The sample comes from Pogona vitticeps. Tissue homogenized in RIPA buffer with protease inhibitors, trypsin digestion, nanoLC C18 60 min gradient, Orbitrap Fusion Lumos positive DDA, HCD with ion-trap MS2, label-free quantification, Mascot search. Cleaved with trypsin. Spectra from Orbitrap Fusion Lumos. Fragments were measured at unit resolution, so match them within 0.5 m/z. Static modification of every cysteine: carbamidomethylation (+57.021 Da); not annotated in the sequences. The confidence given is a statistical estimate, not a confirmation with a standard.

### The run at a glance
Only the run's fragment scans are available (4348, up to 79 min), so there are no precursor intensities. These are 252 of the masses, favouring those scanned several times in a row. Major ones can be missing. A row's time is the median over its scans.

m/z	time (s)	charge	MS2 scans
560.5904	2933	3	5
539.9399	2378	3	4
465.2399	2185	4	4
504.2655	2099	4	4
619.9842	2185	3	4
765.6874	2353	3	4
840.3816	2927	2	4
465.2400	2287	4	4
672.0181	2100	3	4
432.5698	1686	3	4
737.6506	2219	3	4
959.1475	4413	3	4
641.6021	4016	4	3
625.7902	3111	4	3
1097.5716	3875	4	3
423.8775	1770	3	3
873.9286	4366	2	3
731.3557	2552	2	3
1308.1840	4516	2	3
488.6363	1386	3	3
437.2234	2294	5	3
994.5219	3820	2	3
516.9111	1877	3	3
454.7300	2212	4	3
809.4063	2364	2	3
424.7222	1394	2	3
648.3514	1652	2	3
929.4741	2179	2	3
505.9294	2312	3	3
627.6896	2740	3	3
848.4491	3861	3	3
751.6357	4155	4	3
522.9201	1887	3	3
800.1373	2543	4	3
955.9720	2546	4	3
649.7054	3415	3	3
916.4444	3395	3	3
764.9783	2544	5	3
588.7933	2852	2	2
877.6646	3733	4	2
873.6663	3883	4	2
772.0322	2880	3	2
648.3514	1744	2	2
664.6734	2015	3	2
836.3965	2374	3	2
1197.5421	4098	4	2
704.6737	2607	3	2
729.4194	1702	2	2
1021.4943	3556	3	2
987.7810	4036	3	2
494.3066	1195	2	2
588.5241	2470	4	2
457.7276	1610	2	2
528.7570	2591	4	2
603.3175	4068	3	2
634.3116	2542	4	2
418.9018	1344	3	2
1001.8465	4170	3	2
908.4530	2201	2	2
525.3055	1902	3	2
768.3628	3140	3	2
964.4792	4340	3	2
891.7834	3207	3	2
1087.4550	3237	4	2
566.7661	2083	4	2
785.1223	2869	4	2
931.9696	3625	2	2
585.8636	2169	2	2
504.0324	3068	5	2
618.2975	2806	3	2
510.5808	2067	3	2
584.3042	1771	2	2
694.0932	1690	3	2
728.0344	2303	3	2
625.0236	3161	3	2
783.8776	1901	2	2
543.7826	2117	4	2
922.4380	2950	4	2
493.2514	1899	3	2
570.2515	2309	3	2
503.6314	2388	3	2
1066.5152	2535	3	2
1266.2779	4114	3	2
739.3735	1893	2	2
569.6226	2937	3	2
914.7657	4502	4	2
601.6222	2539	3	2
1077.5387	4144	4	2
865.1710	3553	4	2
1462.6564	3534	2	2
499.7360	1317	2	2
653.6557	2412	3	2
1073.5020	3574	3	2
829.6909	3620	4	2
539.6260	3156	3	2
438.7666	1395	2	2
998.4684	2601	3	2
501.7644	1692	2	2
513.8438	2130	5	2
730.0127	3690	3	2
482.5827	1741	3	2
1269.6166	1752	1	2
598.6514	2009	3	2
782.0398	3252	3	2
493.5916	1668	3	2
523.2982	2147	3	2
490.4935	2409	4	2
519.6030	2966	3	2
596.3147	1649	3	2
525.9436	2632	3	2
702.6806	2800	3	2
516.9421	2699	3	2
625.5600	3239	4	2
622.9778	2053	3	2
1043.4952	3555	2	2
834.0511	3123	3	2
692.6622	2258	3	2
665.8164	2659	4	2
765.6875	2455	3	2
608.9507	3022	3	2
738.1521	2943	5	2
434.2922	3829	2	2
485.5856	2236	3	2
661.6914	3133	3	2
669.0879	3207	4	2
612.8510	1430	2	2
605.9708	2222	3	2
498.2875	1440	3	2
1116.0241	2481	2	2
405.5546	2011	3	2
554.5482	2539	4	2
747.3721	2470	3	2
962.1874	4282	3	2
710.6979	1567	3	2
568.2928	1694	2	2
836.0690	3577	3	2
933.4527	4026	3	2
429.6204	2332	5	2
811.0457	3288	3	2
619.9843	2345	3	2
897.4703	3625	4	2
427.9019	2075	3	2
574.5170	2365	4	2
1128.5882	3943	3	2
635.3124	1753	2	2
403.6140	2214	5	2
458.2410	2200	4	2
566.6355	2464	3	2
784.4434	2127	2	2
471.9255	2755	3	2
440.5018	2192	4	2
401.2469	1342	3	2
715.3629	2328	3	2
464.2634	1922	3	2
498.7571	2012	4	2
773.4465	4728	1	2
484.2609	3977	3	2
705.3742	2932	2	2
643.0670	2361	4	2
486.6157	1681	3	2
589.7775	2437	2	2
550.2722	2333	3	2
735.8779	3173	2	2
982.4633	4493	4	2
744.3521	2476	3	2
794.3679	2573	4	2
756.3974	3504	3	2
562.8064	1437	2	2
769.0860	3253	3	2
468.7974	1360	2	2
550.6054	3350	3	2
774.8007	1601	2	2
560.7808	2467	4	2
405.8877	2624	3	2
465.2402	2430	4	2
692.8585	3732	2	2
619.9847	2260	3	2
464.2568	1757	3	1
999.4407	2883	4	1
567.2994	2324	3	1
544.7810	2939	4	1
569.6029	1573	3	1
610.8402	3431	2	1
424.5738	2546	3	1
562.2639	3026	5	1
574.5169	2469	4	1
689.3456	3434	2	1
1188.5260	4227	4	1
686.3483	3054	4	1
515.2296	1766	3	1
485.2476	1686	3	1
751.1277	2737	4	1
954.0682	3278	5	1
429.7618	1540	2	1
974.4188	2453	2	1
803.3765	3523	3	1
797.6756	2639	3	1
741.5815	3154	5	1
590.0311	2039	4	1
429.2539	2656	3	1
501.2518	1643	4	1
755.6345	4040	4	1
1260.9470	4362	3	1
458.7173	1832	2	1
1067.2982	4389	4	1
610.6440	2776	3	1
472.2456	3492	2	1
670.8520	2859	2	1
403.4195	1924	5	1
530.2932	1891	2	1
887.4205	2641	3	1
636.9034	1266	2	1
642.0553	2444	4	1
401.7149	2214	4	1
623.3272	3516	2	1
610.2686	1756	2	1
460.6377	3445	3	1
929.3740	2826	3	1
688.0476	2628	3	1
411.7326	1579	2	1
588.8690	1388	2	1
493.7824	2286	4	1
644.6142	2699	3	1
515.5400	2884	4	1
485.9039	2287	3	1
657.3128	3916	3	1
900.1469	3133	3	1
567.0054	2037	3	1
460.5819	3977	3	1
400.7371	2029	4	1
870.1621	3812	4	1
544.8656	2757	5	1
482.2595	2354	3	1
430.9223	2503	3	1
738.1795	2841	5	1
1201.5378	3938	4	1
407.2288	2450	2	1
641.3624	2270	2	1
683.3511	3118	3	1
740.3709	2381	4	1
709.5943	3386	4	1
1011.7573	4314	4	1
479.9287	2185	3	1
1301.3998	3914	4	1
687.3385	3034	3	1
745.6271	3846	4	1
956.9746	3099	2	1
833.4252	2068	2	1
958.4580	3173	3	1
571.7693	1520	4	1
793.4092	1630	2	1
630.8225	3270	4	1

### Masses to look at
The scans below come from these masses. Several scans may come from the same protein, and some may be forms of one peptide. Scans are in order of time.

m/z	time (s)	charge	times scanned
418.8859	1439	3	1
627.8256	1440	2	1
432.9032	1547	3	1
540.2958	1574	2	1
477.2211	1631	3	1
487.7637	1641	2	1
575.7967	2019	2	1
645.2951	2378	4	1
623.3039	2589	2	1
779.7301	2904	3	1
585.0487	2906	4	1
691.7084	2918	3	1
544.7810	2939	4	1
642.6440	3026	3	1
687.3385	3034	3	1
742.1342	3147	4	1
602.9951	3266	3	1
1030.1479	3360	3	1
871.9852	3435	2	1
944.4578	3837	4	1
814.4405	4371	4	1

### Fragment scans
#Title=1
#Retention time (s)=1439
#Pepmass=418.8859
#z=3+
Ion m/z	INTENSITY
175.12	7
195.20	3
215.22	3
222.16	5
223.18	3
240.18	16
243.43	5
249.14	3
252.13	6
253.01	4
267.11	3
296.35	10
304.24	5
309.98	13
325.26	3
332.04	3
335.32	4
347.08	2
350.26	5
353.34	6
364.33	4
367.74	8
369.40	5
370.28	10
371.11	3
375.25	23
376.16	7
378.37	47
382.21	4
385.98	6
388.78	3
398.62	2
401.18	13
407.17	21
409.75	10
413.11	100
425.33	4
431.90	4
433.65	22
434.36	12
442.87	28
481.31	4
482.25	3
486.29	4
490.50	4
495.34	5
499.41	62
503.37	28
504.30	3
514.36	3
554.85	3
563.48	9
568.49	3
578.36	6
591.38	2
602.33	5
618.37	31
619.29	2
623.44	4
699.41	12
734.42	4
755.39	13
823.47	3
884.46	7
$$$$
Best candidate: EKIEHDKAER 99%
Source protein: UBX domain-containing protein 1 (UBXN1, A0ABM5F560)
Matched peaks: y(1) 175.12, b(2)-H2O 240.18, y(2) 304.24, y(5)(2+) 309.98, y(3) 375.25, y(3) 13C 376.16, y(6)(2+) 378.37, parent-H2O(3+) 413.11, y(7)-H2O(2+) 433.65, y(7)(2+) 442.87, y(4)-NH3 486.29, y(8)(2+) 499.41, y(4) 503.37, y(4) 13C 504.30, y(9)(2+) 563.48, y(5) 618.37, y(5) 13C 619.29, b(6)-H2O 734.42, y(6) 755.39, y(7) 884.46

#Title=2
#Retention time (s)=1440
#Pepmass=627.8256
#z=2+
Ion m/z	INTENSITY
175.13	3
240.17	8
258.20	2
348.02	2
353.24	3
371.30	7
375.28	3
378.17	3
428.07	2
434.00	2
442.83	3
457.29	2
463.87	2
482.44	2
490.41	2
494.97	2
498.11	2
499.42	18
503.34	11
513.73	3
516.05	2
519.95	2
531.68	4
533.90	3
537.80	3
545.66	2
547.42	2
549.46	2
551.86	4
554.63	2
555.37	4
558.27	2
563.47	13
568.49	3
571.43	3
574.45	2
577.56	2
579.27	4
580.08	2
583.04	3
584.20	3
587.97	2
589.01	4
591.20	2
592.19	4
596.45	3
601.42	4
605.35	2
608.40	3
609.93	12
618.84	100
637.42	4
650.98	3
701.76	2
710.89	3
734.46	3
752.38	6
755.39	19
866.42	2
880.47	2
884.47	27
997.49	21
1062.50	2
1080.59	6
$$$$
The same neutral mass as scan 1, at another charge and at about the same time. Shared peaks include that scan's y(1), y(3), y(4), y(6), y(7), y(8)(2+) and y(9)(2+).
Best candidate: EKIEHDKAER 99%
Source protein: UBX domain-containing protein 1 (UBXN1, A0ABM5F560)
Matched peaks: y(1) 175.13, b(2)-H2O 240.17, b(2) 258.20, b(3)-H2O 353.24, b(3) 371.30, y(3) 375.28, y(8)(2+) 499.42, y(4) 503.34, y(9)(2+) 563.47, y(5)-NH3 601.42, parent-H2O(2+) 618.84, b(5) 637.42, b(6)-H2O 734.46, b(6) 752.38, y(6) 755.39, y(7)-H2O 866.42, b(7) 880.47, y(7) 884.47, y(8) 997.49, b(9)-H2O 1062.50, b(9) 1080.59

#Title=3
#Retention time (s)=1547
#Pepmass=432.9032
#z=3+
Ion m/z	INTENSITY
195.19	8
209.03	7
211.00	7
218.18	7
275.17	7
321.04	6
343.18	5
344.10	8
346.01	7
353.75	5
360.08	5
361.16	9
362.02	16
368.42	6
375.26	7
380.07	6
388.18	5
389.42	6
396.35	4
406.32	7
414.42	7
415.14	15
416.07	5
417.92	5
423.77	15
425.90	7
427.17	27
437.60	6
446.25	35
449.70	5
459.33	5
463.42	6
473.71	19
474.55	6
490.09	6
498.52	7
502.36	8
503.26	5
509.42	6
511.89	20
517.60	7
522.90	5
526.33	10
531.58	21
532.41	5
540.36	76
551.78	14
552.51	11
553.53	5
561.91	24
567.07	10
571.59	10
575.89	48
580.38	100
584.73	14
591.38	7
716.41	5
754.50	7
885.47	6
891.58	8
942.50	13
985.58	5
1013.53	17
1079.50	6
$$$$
Best candidate: HGKRVQANMGAK 99%
Source protein: methylmalonate-semialdehyde dehydrogenase (CoA acylating) (ALDH6A1, A0A6J0UXF8)
Matched peaks: b(2) 195.19, y(2) 218.18, y(3) 275.17, b(6)(2+) 353.75, y(7)(2+) 360.08, y(4)-H2O 388.18, y(4) 406.32, parent-H2O(3+) 427.17, b(8)(2+) 446.25, y(5)-H2O 502.36, b(9)(2+) 511.89, b(10)(2+) 540.36, y(10)(2+) 551.78, b(11)-H2O(2+) 567.07, b(11)(2+) 575.89, y(11)(2+) 580.38, y(6) 591.38, b(8) 891.58, b(10) 1079.50

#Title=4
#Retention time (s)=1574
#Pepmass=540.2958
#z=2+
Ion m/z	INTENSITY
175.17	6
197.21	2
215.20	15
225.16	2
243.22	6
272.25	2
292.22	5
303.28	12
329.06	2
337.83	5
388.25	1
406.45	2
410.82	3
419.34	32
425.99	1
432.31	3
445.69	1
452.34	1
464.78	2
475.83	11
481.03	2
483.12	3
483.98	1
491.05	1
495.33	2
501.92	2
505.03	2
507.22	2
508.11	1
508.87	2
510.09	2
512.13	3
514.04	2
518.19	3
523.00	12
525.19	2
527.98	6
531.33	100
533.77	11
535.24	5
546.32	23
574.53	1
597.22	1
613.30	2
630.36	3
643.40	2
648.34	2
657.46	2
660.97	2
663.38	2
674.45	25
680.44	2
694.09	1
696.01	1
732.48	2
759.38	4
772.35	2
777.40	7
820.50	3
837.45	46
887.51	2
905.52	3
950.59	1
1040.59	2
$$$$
Best candidate: EIYKNEKR 99%
Source protein: proton-translocating NAD(P)(+) transhydrogenase (LOC110077267, A0A6J0TE31)
Matched peaks: y(1) 175.17, a(2) 215.20, b(2)-H2O 225.16, b(2) 243.22, y(2) 303.28, y(5)(2+) 337.83, y(6)(2+) 419.34, y(3) 432.31, y(7)(2+) 475.83, parent-H2O(2+) 531.33, y(4) 546.32, b(5)-H2O 630.36, b(5) 648.34, y(5) 674.45, b(6)-H2O 759.38, b(6) 777.40, y(6)-NH3 820.50, y(6) 837.45, b(7)-H2O 887.51, b(7) 905.52

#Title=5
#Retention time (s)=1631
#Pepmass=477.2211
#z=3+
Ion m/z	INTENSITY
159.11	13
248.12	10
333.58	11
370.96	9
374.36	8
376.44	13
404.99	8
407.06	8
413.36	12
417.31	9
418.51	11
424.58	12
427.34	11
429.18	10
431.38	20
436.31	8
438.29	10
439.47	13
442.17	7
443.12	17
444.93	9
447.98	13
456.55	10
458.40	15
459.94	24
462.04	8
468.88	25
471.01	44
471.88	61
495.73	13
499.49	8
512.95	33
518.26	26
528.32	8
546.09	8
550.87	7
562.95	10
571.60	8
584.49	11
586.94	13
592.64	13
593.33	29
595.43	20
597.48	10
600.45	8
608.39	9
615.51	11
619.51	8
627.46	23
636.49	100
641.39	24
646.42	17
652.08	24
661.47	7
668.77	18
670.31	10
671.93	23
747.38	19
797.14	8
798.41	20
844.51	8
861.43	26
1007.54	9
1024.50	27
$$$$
Best candidate: SASCYNTKTNQR 99%
Source protein: Trimethyllysine dioxygenase, mitochondrial (TMLHE, A0ABM5EWS5)
Matched peaks: b(2) 159.11, y(6)(2+) 374.36, y(3) 417.31, y(7)(2+) 431.38, parent-H2O(3+) 471.01, y(8)(2+) 512.95, y(4) 518.26, y(10)(2+) 636.49, y(5) 646.42, y(11)(2+) 671.93, y(6) 747.38, y(7) 861.43, y(8) 1024.50

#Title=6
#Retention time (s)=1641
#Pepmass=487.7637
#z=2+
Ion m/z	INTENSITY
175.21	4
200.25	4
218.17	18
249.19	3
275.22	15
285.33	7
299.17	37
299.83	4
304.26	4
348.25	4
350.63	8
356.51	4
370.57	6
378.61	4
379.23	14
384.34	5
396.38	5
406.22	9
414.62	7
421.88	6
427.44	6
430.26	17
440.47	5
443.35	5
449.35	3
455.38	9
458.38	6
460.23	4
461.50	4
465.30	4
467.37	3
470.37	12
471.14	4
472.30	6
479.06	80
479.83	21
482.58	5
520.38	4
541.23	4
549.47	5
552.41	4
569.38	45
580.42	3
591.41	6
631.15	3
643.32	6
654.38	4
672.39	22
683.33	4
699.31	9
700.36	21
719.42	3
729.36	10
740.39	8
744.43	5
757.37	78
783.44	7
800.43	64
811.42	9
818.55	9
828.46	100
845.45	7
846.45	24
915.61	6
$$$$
Against scan 3, this peptide measures about 322.17 Da lighter. Shared peaks include that scan's y(2), y(3), y(4) and y(6). Moved by the same mass, divided by the ion's charge: that scan's b(8) to 569.38 (b(5) here), b(10) to 757.37 (b(7) here), b(10)(2+) to 379.23 (b(7)(2+) here).
Best candidate: RVQANMGAK 99%
Source protein: methylmalonate-semialdehyde dehydrogenase (CoA acylating) (ALDH6A1, A0A6J0UXF8)
Matched peaks: y(2)-H2O 200.25, y(2) 218.17, y(3) 275.22, b(7)(2+) 379.23, b(3) 384.34, y(4) 406.22, b(4) 455.38, parent-H2O(2+) 479.06, y(5) 520.38, b(5)-NH3 552.41, b(5) 569.38, y(6) 591.41, a(6) 672.39, b(6)-NH3 683.33, b(6) 700.36, y(7) 719.42, b(7)-NH3 740.39, b(7) 757.37, a(8) or y(8)-H2O 800.43, b(8)-NH3 811.42, y(8) 818.55, b(8) 828.46

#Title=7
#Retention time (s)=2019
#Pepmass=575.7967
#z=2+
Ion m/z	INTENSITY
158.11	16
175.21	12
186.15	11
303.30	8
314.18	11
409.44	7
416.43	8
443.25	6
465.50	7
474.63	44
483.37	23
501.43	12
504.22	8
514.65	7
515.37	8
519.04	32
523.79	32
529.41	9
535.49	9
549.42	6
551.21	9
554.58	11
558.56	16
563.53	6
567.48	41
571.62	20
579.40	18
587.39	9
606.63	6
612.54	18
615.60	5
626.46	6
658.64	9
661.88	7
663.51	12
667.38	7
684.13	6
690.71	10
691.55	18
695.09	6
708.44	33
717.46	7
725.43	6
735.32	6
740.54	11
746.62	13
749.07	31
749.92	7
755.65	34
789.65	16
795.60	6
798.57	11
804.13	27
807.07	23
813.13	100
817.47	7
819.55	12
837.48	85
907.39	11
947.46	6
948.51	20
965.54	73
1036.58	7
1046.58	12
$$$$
Best candidate: NAQEEYIKR 99%
Source protein: Fructose-bisphosphate aldolase (ALDOA, A0A6J0U140)
Matched peaks: a(2) or y(1)-NH3 158.11, y(1) 175.21, b(2) 186.15, y(2) 303.30, b(3) 314.18, y(3) 416.43, b(4) 443.25, y(7)(2+) 483.37, y(8)(2+) 519.04, y(4) 579.40, y(5) 708.44, b(6)-H2O 717.46, b(6) 735.32, y(6)-H2O 819.55, y(6) 837.48, y(7)-H2O 947.46, y(7)-NH3 or a(8) 948.51, y(7) 965.54, y(8) 1036.58

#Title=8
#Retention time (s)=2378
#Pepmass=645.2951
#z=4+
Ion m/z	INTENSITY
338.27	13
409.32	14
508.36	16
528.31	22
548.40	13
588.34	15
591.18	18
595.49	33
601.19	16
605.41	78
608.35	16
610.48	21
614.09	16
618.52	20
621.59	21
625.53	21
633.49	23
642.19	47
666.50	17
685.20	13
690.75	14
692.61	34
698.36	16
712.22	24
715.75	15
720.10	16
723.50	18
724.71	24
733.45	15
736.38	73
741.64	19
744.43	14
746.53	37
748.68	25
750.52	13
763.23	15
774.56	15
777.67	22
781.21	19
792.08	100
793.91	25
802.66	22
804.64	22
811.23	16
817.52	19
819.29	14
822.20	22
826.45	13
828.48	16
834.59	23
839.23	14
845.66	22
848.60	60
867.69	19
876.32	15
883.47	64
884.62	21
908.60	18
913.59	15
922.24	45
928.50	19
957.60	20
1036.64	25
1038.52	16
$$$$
Best candidate: TVHAVSAGSCSNHNCLFMGEGSKK 99%
Source protein: NAD(P)(+)--arginine ADP-ribosyltransferase (LOC110086466, A0A6J0UQT1)
Matched peaks: b(3) 338.27, b(4) 409.32, b(5) 508.36, y(5) 548.40, b(6) 595.49, y(6) 605.41, b(7) 666.50, b(8) 723.50, y(7) 736.38, b(15)(2+) 792.08, b(16)(2+) 848.60, y(8) 883.47, y(8) 13C 884.62, b(17)(2+) 922.24, y(16)(2+) 928.50

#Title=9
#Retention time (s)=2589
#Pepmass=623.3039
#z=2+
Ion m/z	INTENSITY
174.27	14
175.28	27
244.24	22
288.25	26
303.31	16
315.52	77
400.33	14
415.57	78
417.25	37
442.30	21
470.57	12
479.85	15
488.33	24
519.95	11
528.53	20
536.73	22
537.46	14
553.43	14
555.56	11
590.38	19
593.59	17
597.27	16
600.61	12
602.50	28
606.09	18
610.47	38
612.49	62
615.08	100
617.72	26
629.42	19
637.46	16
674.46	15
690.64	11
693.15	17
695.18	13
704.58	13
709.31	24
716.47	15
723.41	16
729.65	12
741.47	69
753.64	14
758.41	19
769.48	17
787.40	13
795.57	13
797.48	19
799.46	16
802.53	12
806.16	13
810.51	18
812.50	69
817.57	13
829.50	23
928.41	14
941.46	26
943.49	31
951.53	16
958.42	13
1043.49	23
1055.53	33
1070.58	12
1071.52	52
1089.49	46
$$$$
Best candidate: (ac)-MNEAEGLRQR 99%
Source protein: Adipocyte plasma membrane-associated protein (APMAP, A0A6J0TWE1)
Matched peaks: b(1) 174.27, y(1) 175.28, b(2) 288.25, y(2) 303.31, y(5)(2+) 315.52, y(7)(2+) 415.57, b(3) 417.25, y(8)(2+) 479.85, b(4) 488.33, y(5)-NH3 612.49, y(5) 629.42, b(6) 674.46, y(6)-NH3 741.47, y(6) 758.41, b(7)-H2O 769.48, b(7) 787.40, y(7) 829.50, b(8) 943.49, b(9) 1071.52

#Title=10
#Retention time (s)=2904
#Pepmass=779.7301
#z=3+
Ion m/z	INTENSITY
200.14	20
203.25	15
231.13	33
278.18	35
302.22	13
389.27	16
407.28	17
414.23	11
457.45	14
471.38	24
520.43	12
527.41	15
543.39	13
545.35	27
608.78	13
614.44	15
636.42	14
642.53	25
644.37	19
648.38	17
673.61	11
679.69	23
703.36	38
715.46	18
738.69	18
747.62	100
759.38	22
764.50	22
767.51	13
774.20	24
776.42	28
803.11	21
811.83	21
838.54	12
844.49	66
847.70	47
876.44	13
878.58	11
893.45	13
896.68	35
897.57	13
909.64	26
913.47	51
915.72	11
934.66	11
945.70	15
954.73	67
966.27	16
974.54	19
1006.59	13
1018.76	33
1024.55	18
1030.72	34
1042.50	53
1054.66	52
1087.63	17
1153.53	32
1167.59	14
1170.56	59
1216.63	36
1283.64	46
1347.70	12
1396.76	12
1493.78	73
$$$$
Best candidate: TEAKDVAEPLLQEHQQIEMK 99%
Source protein: Anion exchange protein (SLC4A1, A0ABM5GRM5)
Matched peaks: b(2) 231.13, y(2) 278.18, b(3) 302.22, y(3) 407.28, y(7)(2+) 457.45, b(9)(2+) 471.38, y(4) 520.43, b(5) 545.35, y(10)(2+) 642.53, b(6) 644.37, y(5) 648.38, y(17)(3+) 679.69, y(18)(3+) 703.36, b(7) 715.46, y(12)(2+) 747.62, y(6)-NH3 759.38, y(6) 776.42, y(13)-H2O(2+) 803.11, y(13)(2+) 811.83, y(14)-H2O(2+) 838.54, b(8) 844.49, y(14)(2+) 847.70, b(16)(2+) 909.64, y(7) 913.47, y(16)-H2O(2+) 945.70, y(16)(2+) 954.73, b(17)(2+) 966.27, y(17)(2+) 1018.76, y(8)-H2O 1024.55, b(18)(2+) 1030.72, y(8) 1042.50, y(9)-NH3 1153.53, b(11) 1167.59, y(9) 1170.56, y(10) 1283.64, y(11) 1396.76, y(12) 1493.78

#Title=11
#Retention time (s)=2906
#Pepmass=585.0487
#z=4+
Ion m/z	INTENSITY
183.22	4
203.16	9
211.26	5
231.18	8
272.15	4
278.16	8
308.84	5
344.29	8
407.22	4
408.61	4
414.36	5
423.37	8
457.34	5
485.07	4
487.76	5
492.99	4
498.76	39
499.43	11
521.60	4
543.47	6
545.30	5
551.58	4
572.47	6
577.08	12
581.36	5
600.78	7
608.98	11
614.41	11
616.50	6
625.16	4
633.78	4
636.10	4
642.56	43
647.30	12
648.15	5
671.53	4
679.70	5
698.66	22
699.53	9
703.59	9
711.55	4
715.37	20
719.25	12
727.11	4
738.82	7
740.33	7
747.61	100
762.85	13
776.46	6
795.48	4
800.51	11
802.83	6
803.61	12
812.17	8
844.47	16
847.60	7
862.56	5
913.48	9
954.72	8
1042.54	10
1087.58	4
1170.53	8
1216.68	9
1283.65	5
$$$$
The same neutral mass as scan 10, at another charge and at about the same time. Shared peaks include scan 10's y(8), y(9), y(10), y(10)(2+), y(12)(2+), y(13)(2+), y(14)(2+) and y(16)(2+).
Best candidate: TEAKDVAEPLLQEHQQIEMK 99%
Source protein: Anion exchange protein (SLC4A1, A0ABM5GRM5)
Matched peaks: a(2) 203.16, b(2) 231.18, y(2) 278.16, y(3) 407.22, y(7)(2+) 457.34, y(12)(3+) 498.76, b(5) 545.30, y(10)(2+) 642.56, y(11)(2+) 698.66, b(7) 715.37, y(12)(2+) 747.61, y(6) 776.46, y(13)(2+) 812.17, b(8) 844.47, y(14)(2+) 847.60, y(7) 913.48, y(16)(2+) 954.72, y(8) 1042.54, y(9) 1170.53, y(10) 1283.65

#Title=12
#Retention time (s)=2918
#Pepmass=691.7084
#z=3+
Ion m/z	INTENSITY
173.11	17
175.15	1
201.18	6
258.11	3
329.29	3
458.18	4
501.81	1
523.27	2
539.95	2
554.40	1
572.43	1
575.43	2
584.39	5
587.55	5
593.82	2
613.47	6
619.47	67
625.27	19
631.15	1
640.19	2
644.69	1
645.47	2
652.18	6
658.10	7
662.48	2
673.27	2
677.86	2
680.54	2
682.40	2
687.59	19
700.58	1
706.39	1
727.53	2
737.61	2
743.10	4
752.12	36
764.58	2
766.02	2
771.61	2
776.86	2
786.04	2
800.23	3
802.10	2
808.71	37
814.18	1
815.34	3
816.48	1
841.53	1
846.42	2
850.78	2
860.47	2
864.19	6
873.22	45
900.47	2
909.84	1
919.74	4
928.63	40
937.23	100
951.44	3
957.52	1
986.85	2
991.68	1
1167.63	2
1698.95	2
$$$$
Best candidate: TVQELEAEKQAAISPFRR 99%
Source protein: proton-translocating NAD(P)(+) transhydrogenase (LOC110077267, A0A6J0TE31)
Matched peaks: a(2) 173.11, b(2) 201.18, b(3) 329.29, b(4) 458.18, y(9)(2+) 523.27, y(4) 575.43, y(10)(2+) 587.55, y(16)(3+) 625.27, y(5)-NH3 645.47, y(17)(3+) 658.10, y(5) 662.48, b(6)-H2O 682.40, y(12)(2+) 687.59, y(13)-H2O(2+) 743.10, y(13)(2+) 752.12, y(14)(2+) 808.71, y(15)-H2O(2+) 864.19, y(15)(2+) 873.22, y(16)(2+) 937.23, y(17)(2+) 986.85

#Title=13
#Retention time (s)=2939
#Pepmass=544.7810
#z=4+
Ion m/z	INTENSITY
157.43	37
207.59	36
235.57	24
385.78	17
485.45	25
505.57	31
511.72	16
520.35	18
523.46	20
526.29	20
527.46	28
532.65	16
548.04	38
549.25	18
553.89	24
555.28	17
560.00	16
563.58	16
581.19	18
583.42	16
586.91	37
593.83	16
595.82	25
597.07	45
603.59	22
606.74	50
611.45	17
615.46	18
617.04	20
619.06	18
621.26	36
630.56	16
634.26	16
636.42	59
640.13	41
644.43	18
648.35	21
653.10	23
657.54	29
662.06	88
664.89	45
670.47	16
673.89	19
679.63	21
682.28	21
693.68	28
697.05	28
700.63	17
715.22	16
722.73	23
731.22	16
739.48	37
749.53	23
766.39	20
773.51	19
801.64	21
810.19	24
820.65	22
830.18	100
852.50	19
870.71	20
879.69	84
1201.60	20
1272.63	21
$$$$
Best candidate: AISFVGSNKAGEYIYERGSK 99%
Source protein: methylmalonate-semialdehyde dehydrogenase (CoA acylating) (ALDH6A1, A0A6J0UXF8)
Matched peaks: y(13)(3+) 505.57, y(15)(3+) 553.89, y(16)(3+) 586.91, b(7)-H2O 644.43, y(18)(3+) 664.89, y(6) 739.48, y(14)(2+) 801.64, y(15)(2+) 830.18, y(7) 852.50, y(16)(2+) 879.69, y(10) 1201.60, y(11) 1272.63

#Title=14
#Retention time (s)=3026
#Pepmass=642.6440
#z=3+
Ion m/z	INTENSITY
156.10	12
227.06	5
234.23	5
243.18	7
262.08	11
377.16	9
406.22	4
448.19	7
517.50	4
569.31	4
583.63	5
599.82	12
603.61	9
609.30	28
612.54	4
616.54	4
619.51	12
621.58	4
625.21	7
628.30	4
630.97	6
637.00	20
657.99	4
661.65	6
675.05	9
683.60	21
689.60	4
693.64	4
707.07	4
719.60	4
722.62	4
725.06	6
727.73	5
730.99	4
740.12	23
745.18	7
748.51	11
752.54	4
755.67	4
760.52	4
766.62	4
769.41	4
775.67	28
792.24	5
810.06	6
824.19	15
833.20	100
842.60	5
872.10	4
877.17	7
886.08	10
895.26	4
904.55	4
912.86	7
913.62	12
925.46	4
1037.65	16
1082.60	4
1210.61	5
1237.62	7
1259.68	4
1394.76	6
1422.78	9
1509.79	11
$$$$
Best candidate: TCDALQAKIREAYYSH 99%
Source protein: proton-translocating NAD(P)(+) transhydrogenase (LOC110077267, A0A6J0TE31)
Matched peaks: y(1) 156.10, y(2) 243.18, b(2) 262.08, b(3) 377.16, y(3) 406.22, b(4) 448.19, y(4) 569.31, y(15)(3+) 609.30, y(10)(2+) 619.51, parent-H2O(3+) 637.00, y(11)(2+) 683.60, y(12)-H2O(2+) 730.99, y(12)(2+) 740.12, y(6) 769.41, y(13)(2+) 775.67, y(14)-H2O(2+) 824.19, y(14)(2+) 833.20, b(14)(2+) 842.60, b(15)(2+) 886.08, y(7) 925.46, y(10) 1237.62

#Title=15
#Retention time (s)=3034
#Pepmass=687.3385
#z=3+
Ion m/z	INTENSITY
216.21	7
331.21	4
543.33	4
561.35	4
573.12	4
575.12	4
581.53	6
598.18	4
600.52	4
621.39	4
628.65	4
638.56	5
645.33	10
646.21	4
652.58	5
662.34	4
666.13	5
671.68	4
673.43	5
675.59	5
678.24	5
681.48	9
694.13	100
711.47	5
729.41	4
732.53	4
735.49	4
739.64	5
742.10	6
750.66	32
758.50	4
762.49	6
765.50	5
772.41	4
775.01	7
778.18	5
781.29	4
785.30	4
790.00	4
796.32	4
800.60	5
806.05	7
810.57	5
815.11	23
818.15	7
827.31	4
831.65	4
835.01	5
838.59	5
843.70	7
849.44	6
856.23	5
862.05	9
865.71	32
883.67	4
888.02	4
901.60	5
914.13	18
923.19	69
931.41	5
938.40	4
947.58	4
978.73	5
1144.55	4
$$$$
Best candidate: SQDTELPGAPENLTFRER 90%
Source protein: Afadin isoform X1 (AFDN, A0A6J0UT90)
Matched peaks: b(2) 216.21, b(3) 331.21, b(5) 561.35, y(9)(2+) 581.53, y(11)(2+) 645.33, parent-H2O(3+) 681.48, y(12)(2+) 694.13, y(13)(2+) 750.66, y(14)(2+) 815.11, y(15)(2+) 865.71, y(16)-H2O(2+) 914.13, y(16)(2+) 923.19

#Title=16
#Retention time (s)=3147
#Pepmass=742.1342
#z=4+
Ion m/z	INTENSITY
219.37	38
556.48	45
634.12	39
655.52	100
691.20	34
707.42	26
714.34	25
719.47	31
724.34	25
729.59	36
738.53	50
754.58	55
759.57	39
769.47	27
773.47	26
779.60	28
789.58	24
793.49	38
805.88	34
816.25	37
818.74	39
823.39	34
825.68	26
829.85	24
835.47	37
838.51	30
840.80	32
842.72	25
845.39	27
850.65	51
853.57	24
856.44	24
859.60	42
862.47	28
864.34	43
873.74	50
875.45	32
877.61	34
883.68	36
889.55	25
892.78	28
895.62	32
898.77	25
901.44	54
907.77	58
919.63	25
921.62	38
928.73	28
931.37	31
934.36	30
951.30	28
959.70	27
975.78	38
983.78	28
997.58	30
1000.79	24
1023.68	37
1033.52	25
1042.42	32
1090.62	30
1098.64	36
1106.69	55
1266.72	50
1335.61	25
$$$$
Best candidate: FVESKSNEWIDIHNPATNEVVGRVPK 99%
Source protein: methylmalonate-semialdehyde dehydrogenase (CoA acylating) (ALDH6A1, A0A6J0UXF8)
Matched peaks: a(2) 219.37, y(5) 556.48, y(12)(2+) 634.12, y(6) 655.52, y(13)(2+) 691.20, y(7) 754.58, y(14)(2+) 759.57, b(13)(2+) 793.49, y(15)(2+) 816.25, b(22)(3+) 823.39, y(22)(3+) 835.47, b(14)(2+) 850.65, y(23)(3+) 864.34, y(16)(2+) 873.74, b(23)(3+) 875.45, y(8) 883.68, b(15)(2+) 898.77, b(8) 921.62, b(16)(2+) or y(25)-H2O(3+) 934.36, y(9) 997.58, b(18)(2+) 1042.42, b(9)-NH3 1090.62, y(10) 1098.64, b(19)(2+) 1106.69, y(12) 1266.72, b(11) 1335.61

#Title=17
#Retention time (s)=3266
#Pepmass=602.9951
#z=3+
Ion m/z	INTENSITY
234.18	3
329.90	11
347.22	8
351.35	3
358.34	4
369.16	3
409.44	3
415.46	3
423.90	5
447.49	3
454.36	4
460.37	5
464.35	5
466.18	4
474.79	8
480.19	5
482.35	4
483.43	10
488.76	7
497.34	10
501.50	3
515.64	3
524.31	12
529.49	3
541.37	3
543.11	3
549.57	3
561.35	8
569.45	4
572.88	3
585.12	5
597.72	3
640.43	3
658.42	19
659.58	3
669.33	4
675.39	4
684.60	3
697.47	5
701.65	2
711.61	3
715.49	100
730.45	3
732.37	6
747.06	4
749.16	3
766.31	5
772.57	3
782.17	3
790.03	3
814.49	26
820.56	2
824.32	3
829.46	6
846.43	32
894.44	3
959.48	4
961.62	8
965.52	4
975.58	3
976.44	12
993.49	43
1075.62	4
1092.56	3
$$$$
Best candidate: VKGFENGNFVGPTILSK 99%
Source protein: methylmalonate-semialdehyde dehydrogenase (CoA acylating) (ALDH6A1, A0A6J0UXF8)
Matched peaks: y(2) 234.18, y(6)(2+) 329.90, y(3) 347.22, b(8)(2+) 423.90, y(4) 460.37, b(9)(2+) 497.34, y(6)-H2O 640.43, y(6) 658.42, y(6) 13C 659.58, b(6) 675.39, y(7)-H2O 697.47, y(7) 715.49, b(7) 732.37, y(8) 814.49, b(8) 846.43, y(9) 961.62, b(9)-NH3 976.44, b(9) 993.49, y(10) 1075.62, b(10) 1092.56

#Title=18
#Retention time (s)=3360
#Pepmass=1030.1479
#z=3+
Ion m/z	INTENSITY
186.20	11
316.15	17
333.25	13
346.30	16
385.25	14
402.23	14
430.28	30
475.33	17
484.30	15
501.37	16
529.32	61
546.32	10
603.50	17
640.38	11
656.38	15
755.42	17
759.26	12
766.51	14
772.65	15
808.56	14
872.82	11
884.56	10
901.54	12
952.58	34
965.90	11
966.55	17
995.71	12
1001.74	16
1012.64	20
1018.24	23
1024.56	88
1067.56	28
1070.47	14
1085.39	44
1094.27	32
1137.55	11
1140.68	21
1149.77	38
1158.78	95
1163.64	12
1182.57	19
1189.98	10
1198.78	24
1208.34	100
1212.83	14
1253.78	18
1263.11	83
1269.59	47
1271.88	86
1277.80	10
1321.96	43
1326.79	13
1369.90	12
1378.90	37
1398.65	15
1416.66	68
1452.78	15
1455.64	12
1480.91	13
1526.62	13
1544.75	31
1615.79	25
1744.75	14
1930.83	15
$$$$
Best candidate: QGFNVQVEQGAGEEAKFSDDWYKEAGAK 99%
Source protein: proton-translocating NAD(P)(+) transhydrogenase (LOC110077267, A0A6J0TE31)
Matched peaks: b(2) 186.20, b(3)-NH3 316.15, b(3) 333.25, y(4) 346.30, b(4)-NH3 430.28, y(5) 475.33, b(5)-NH3 529.32, b(5) 546.32, y(6) 603.50, b(6)-H2O 656.38, b(7)-H2O 755.42, y(7) 766.51, y(14)(2+) 808.56, y(15)(2+) 872.82, b(17)-H2O(2+) 901.54, y(8) 952.58, y(17)(2+) 965.90, y(18)(2+) 1001.74, parent-H2O(3+) 1024.56, y(9) 1067.56, b(10)-NH3 1070.47, y(20)(2+) 1094.27, y(21)-H2O(2+) 1149.77, y(21)(2+) 1158.78, y(10) 1182.57, y(22)(2+) 1208.34, y(23)-H2O(2+) 1263.11, y(11) 1269.59, y(23)(2+) 1271.88, y(24)(2+) 1321.96, y(25)-H2O(2+) 1369.90, y(25)(2+) 1378.90, y(12)-H2O or b(25)-H2O(2+) 1398.65, y(12) 1416.66, b(14)-H2O 1455.64, y(27)(2+) 1480.91, y(13) or b(15) 1544.75, y(14) 1615.79, y(15) 1744.75, y(17) 1930.83

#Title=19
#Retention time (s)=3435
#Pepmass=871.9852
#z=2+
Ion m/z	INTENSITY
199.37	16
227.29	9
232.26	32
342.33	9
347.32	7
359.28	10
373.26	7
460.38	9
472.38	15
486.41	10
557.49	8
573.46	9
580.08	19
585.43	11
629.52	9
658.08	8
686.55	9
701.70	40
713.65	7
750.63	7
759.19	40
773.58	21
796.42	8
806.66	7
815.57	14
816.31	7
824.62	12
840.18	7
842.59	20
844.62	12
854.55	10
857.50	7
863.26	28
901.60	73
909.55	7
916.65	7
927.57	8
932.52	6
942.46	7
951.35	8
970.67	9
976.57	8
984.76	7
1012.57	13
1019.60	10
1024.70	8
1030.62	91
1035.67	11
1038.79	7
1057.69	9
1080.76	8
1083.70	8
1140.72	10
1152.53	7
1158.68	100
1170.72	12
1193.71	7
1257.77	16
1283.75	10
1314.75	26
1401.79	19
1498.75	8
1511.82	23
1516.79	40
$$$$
Best candidate: LIDSGVKEGASLLLDGR 99%
Source protein: methylmalonate-semialdehyde dehydrogenase (CoA acylating) (ALDH6A1, A0A6J0UXF8)
Matched peaks: a(2) 199.37, b(2) 227.29, y(2) 232.26, b(3) 342.33, y(3) 347.32, y(4) 460.38, b(5) 486.41, a(6) 557.49, y(5) 573.46, y(11)(2+) 580.08, b(6) 585.43, y(12)(2+) 629.52, y(13)(2+) 658.08, y(6) 686.55, y(14)(2+) 701.70, b(7) 713.65, y(15)(2+) 759.19, y(7) 773.58, y(16)-H2O(2+) 806.66, y(16)(2+) 815.57, b(8)-H2O 824.62, b(8) 842.59, y(8) 844.62, parent-H2O(2+) 863.26, y(9) 901.60, a(10) 942.46, b(10) 970.67, y(10)-H2O 1012.57, y(10) 1030.62, b(11) 1057.69, y(11)-H2O 1140.72, b(12)-H2O 1152.53, y(11) 1158.68, b(12) 1170.72, y(12) 1257.77, b(13) 1283.75, y(13) 1314.75, y(14) 1401.79, y(15)-H2O 1498.75, b(15) 1511.82, y(15) 1516.79

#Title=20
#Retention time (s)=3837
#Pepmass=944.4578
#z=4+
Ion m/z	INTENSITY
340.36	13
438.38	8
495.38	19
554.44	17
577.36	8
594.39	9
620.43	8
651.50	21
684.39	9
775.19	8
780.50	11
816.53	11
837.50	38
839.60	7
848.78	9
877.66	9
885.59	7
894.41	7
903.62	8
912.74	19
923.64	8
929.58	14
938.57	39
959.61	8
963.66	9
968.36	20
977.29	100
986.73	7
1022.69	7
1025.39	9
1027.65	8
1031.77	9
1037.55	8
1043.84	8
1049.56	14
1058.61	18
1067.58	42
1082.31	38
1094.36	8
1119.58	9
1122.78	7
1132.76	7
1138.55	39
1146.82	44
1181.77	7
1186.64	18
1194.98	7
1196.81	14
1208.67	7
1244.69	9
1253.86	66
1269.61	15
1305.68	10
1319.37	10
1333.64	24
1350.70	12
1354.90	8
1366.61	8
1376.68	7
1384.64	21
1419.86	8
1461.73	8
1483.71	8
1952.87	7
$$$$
Best candidate: GFDTRPAALEQFKSFGAEPLEVDMAETGEGVGGYAK 99%
Source protein: proton-translocating NAD(P)(+) transhydrogenase (LOC110077267, A0A6J0TE31)
Matched peaks: y(4) 438.38, y(5) 495.38, b(5) 577.36, y(6) 594.39, y(7) 651.50, b(19)(3+) 684.39, b(14)(2+) 775.19, y(8) 780.50, b(8) 816.53, y(9) 837.50, b(15)(2+) 848.78, b(17)(2+) 912.74, b(9) 929.58, y(10) 938.57, b(18)(2+) 977.29, b(19)(2+) 1025.39, y(21)-H2O(2+) 1031.77, y(11)-H2O 1049.56, b(10) 1058.61, y(11) 1067.58, b(20)(2+) 1082.31, b(31)(3+) 1094.36, y(12) 1138.55, b(21)(2+) 1146.82, b(11) 1186.64, b(23)-H2O(2+) 1244.69, b(23)(2+) 1253.86, y(13) 1269.61, a(12) 1305.68, b(24)(2+) 1319.37, b(12) 1333.64, b(25)(2+) 1354.90, y(14)-H2O 1366.61, y(14) 1384.64, b(13) 1461.73, y(15) 1483.71

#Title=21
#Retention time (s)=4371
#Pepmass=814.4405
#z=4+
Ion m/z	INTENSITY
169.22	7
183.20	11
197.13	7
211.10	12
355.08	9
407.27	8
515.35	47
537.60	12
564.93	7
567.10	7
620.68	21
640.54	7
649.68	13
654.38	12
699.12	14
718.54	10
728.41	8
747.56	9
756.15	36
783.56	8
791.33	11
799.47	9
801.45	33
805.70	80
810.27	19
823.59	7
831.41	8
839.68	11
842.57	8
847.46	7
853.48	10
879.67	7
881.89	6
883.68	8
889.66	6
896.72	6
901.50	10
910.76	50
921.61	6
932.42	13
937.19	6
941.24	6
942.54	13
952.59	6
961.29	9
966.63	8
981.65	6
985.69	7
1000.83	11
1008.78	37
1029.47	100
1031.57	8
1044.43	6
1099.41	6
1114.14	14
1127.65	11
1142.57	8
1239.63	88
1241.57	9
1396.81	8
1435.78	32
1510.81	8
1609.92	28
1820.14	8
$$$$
Best candidate: KYSHLVDVGQIGVNVPIPVPLPMFSFTGSR 99%
Source protein: methylmalonate-semialdehyde dehydrogenase (CoA acylating) (ALDH6A1, A0A6J0UXF8)
Matched peaks: y(4)(2+) 211.10, y(9)(2+) 515.35, b(15)(3+) 537.60, y(11)(2+) or b(11)(2+) 620.68, b(12)(2+) 649.68, y(6) 654.38, b(13)(2+) 699.12, y(13)(2+) 718.54, b(6) 728.41, b(14)(2+) 756.15, y(7) 801.45, b(15)(2+) 805.70, parent-H2O(4+) 810.27, y(15)(2+) 823.59, b(17)-H2O(2+) 901.50, b(17)(2+) 910.76, y(8) 932.42, b(8) 942.54, b(9)-H2O 981.65, b(19)(2+) 1008.78, y(9) 1029.47, b(10) 1127.65, y(10) 1142.57, y(11) 1239.63, b(13) 1396.81, y(13) 1435.78, b(14) 1510.81, b(15) 1609.92, b(17) 1820.14

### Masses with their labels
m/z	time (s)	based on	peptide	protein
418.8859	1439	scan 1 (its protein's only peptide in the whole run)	EKIEHDKAER	UBXN1 (rests on one peptide)
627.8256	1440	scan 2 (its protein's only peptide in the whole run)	EKIEHDKAER	UBXN1 (rests on one peptide)
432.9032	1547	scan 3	HGKRVQANMGAK	ALDH6A1
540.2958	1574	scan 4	EIYKNEKR	proton-translocating NAD(P)(+) transhydrogenase (A0A6J0TE31)
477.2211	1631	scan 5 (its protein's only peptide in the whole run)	SASCYNTKTNQR	TMLHE (rests on one peptide)
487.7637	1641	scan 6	RVQANMGAK	ALDH6A1
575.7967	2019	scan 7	NAQEEYIKR	ALDOA
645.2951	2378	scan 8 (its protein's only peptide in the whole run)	TVHAVSAGSCSNHNCLFMGEGSKK	NAD(P)(+)--arginine ADP-ribosyltransferase (A0A6J0UQT1) (rests on one peptide)
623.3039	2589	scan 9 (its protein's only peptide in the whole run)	(ac)-MNEAEGLRQR	APMAP (rests on one peptide)
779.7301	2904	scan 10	TEAKDVAEPLLQEHQQIEMK	SLC4A1
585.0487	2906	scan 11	TEAKDVAEPLLQEHQQIEMK	SLC4A1
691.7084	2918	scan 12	TVQELEAEKQAAISPFRR	proton-translocating NAD(P)(+) transhydrogenase (A0A6J0TE31)
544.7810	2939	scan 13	AISFVGSNKAGEYIYERGSK	ALDH6A1
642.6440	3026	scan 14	TCDALQAKIREAYYSH	proton-translocating NAD(P)(+) transhydrogenase (A0A6J0TE31)
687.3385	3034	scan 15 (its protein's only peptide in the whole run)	SQDTELPGAPENLTFRER	AFDN (rests on one peptide)
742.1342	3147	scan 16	FVESKSNEWIDIHNPATNEVVGRVPK	ALDH6A1
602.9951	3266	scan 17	VKGFENGNFVGPTILSK	ALDH6A1
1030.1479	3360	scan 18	QGFNVQVEQGAGEEAKFSDDWYKEAGAK	proton-translocating NAD(P)(+) transhydrogenase (A0A6J0TE31)
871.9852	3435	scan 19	LIDSGVKEGASLLLDGR	ALDH6A1
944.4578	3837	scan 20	GFDTRPAALEQFKSFGAEPLEVDMAETGEGVGGYAK	proton-translocating NAD(P)(+) transhydrogenase (A0A6J0TE31)
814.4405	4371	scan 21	KYSHLVDVGQIGVNVPIPVPLPMFSFTGSR	ALDH6A1

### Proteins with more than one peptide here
- Scans 3, 6, 13, 16, 17, 19 and 21: 7 peptides of methylmalonate-semialdehyde dehydrogenase (CoA acylating) (ALDH6A1, A0A6J0UXF8). These scans cover residues 50-75, 258-289, 372-388, 392-408 and 461-490 of its 537 residues.
- Scans 4, 12, 14, 18 and 20: 5 peptides of proton-translocating NAD(P)(+) transhydrogenase (LOC110077267, A0A6J0TE31). These scans cover residues 60-67, 81-108, 251-286, 450-467 and 1068-1083 of its 1083 residues.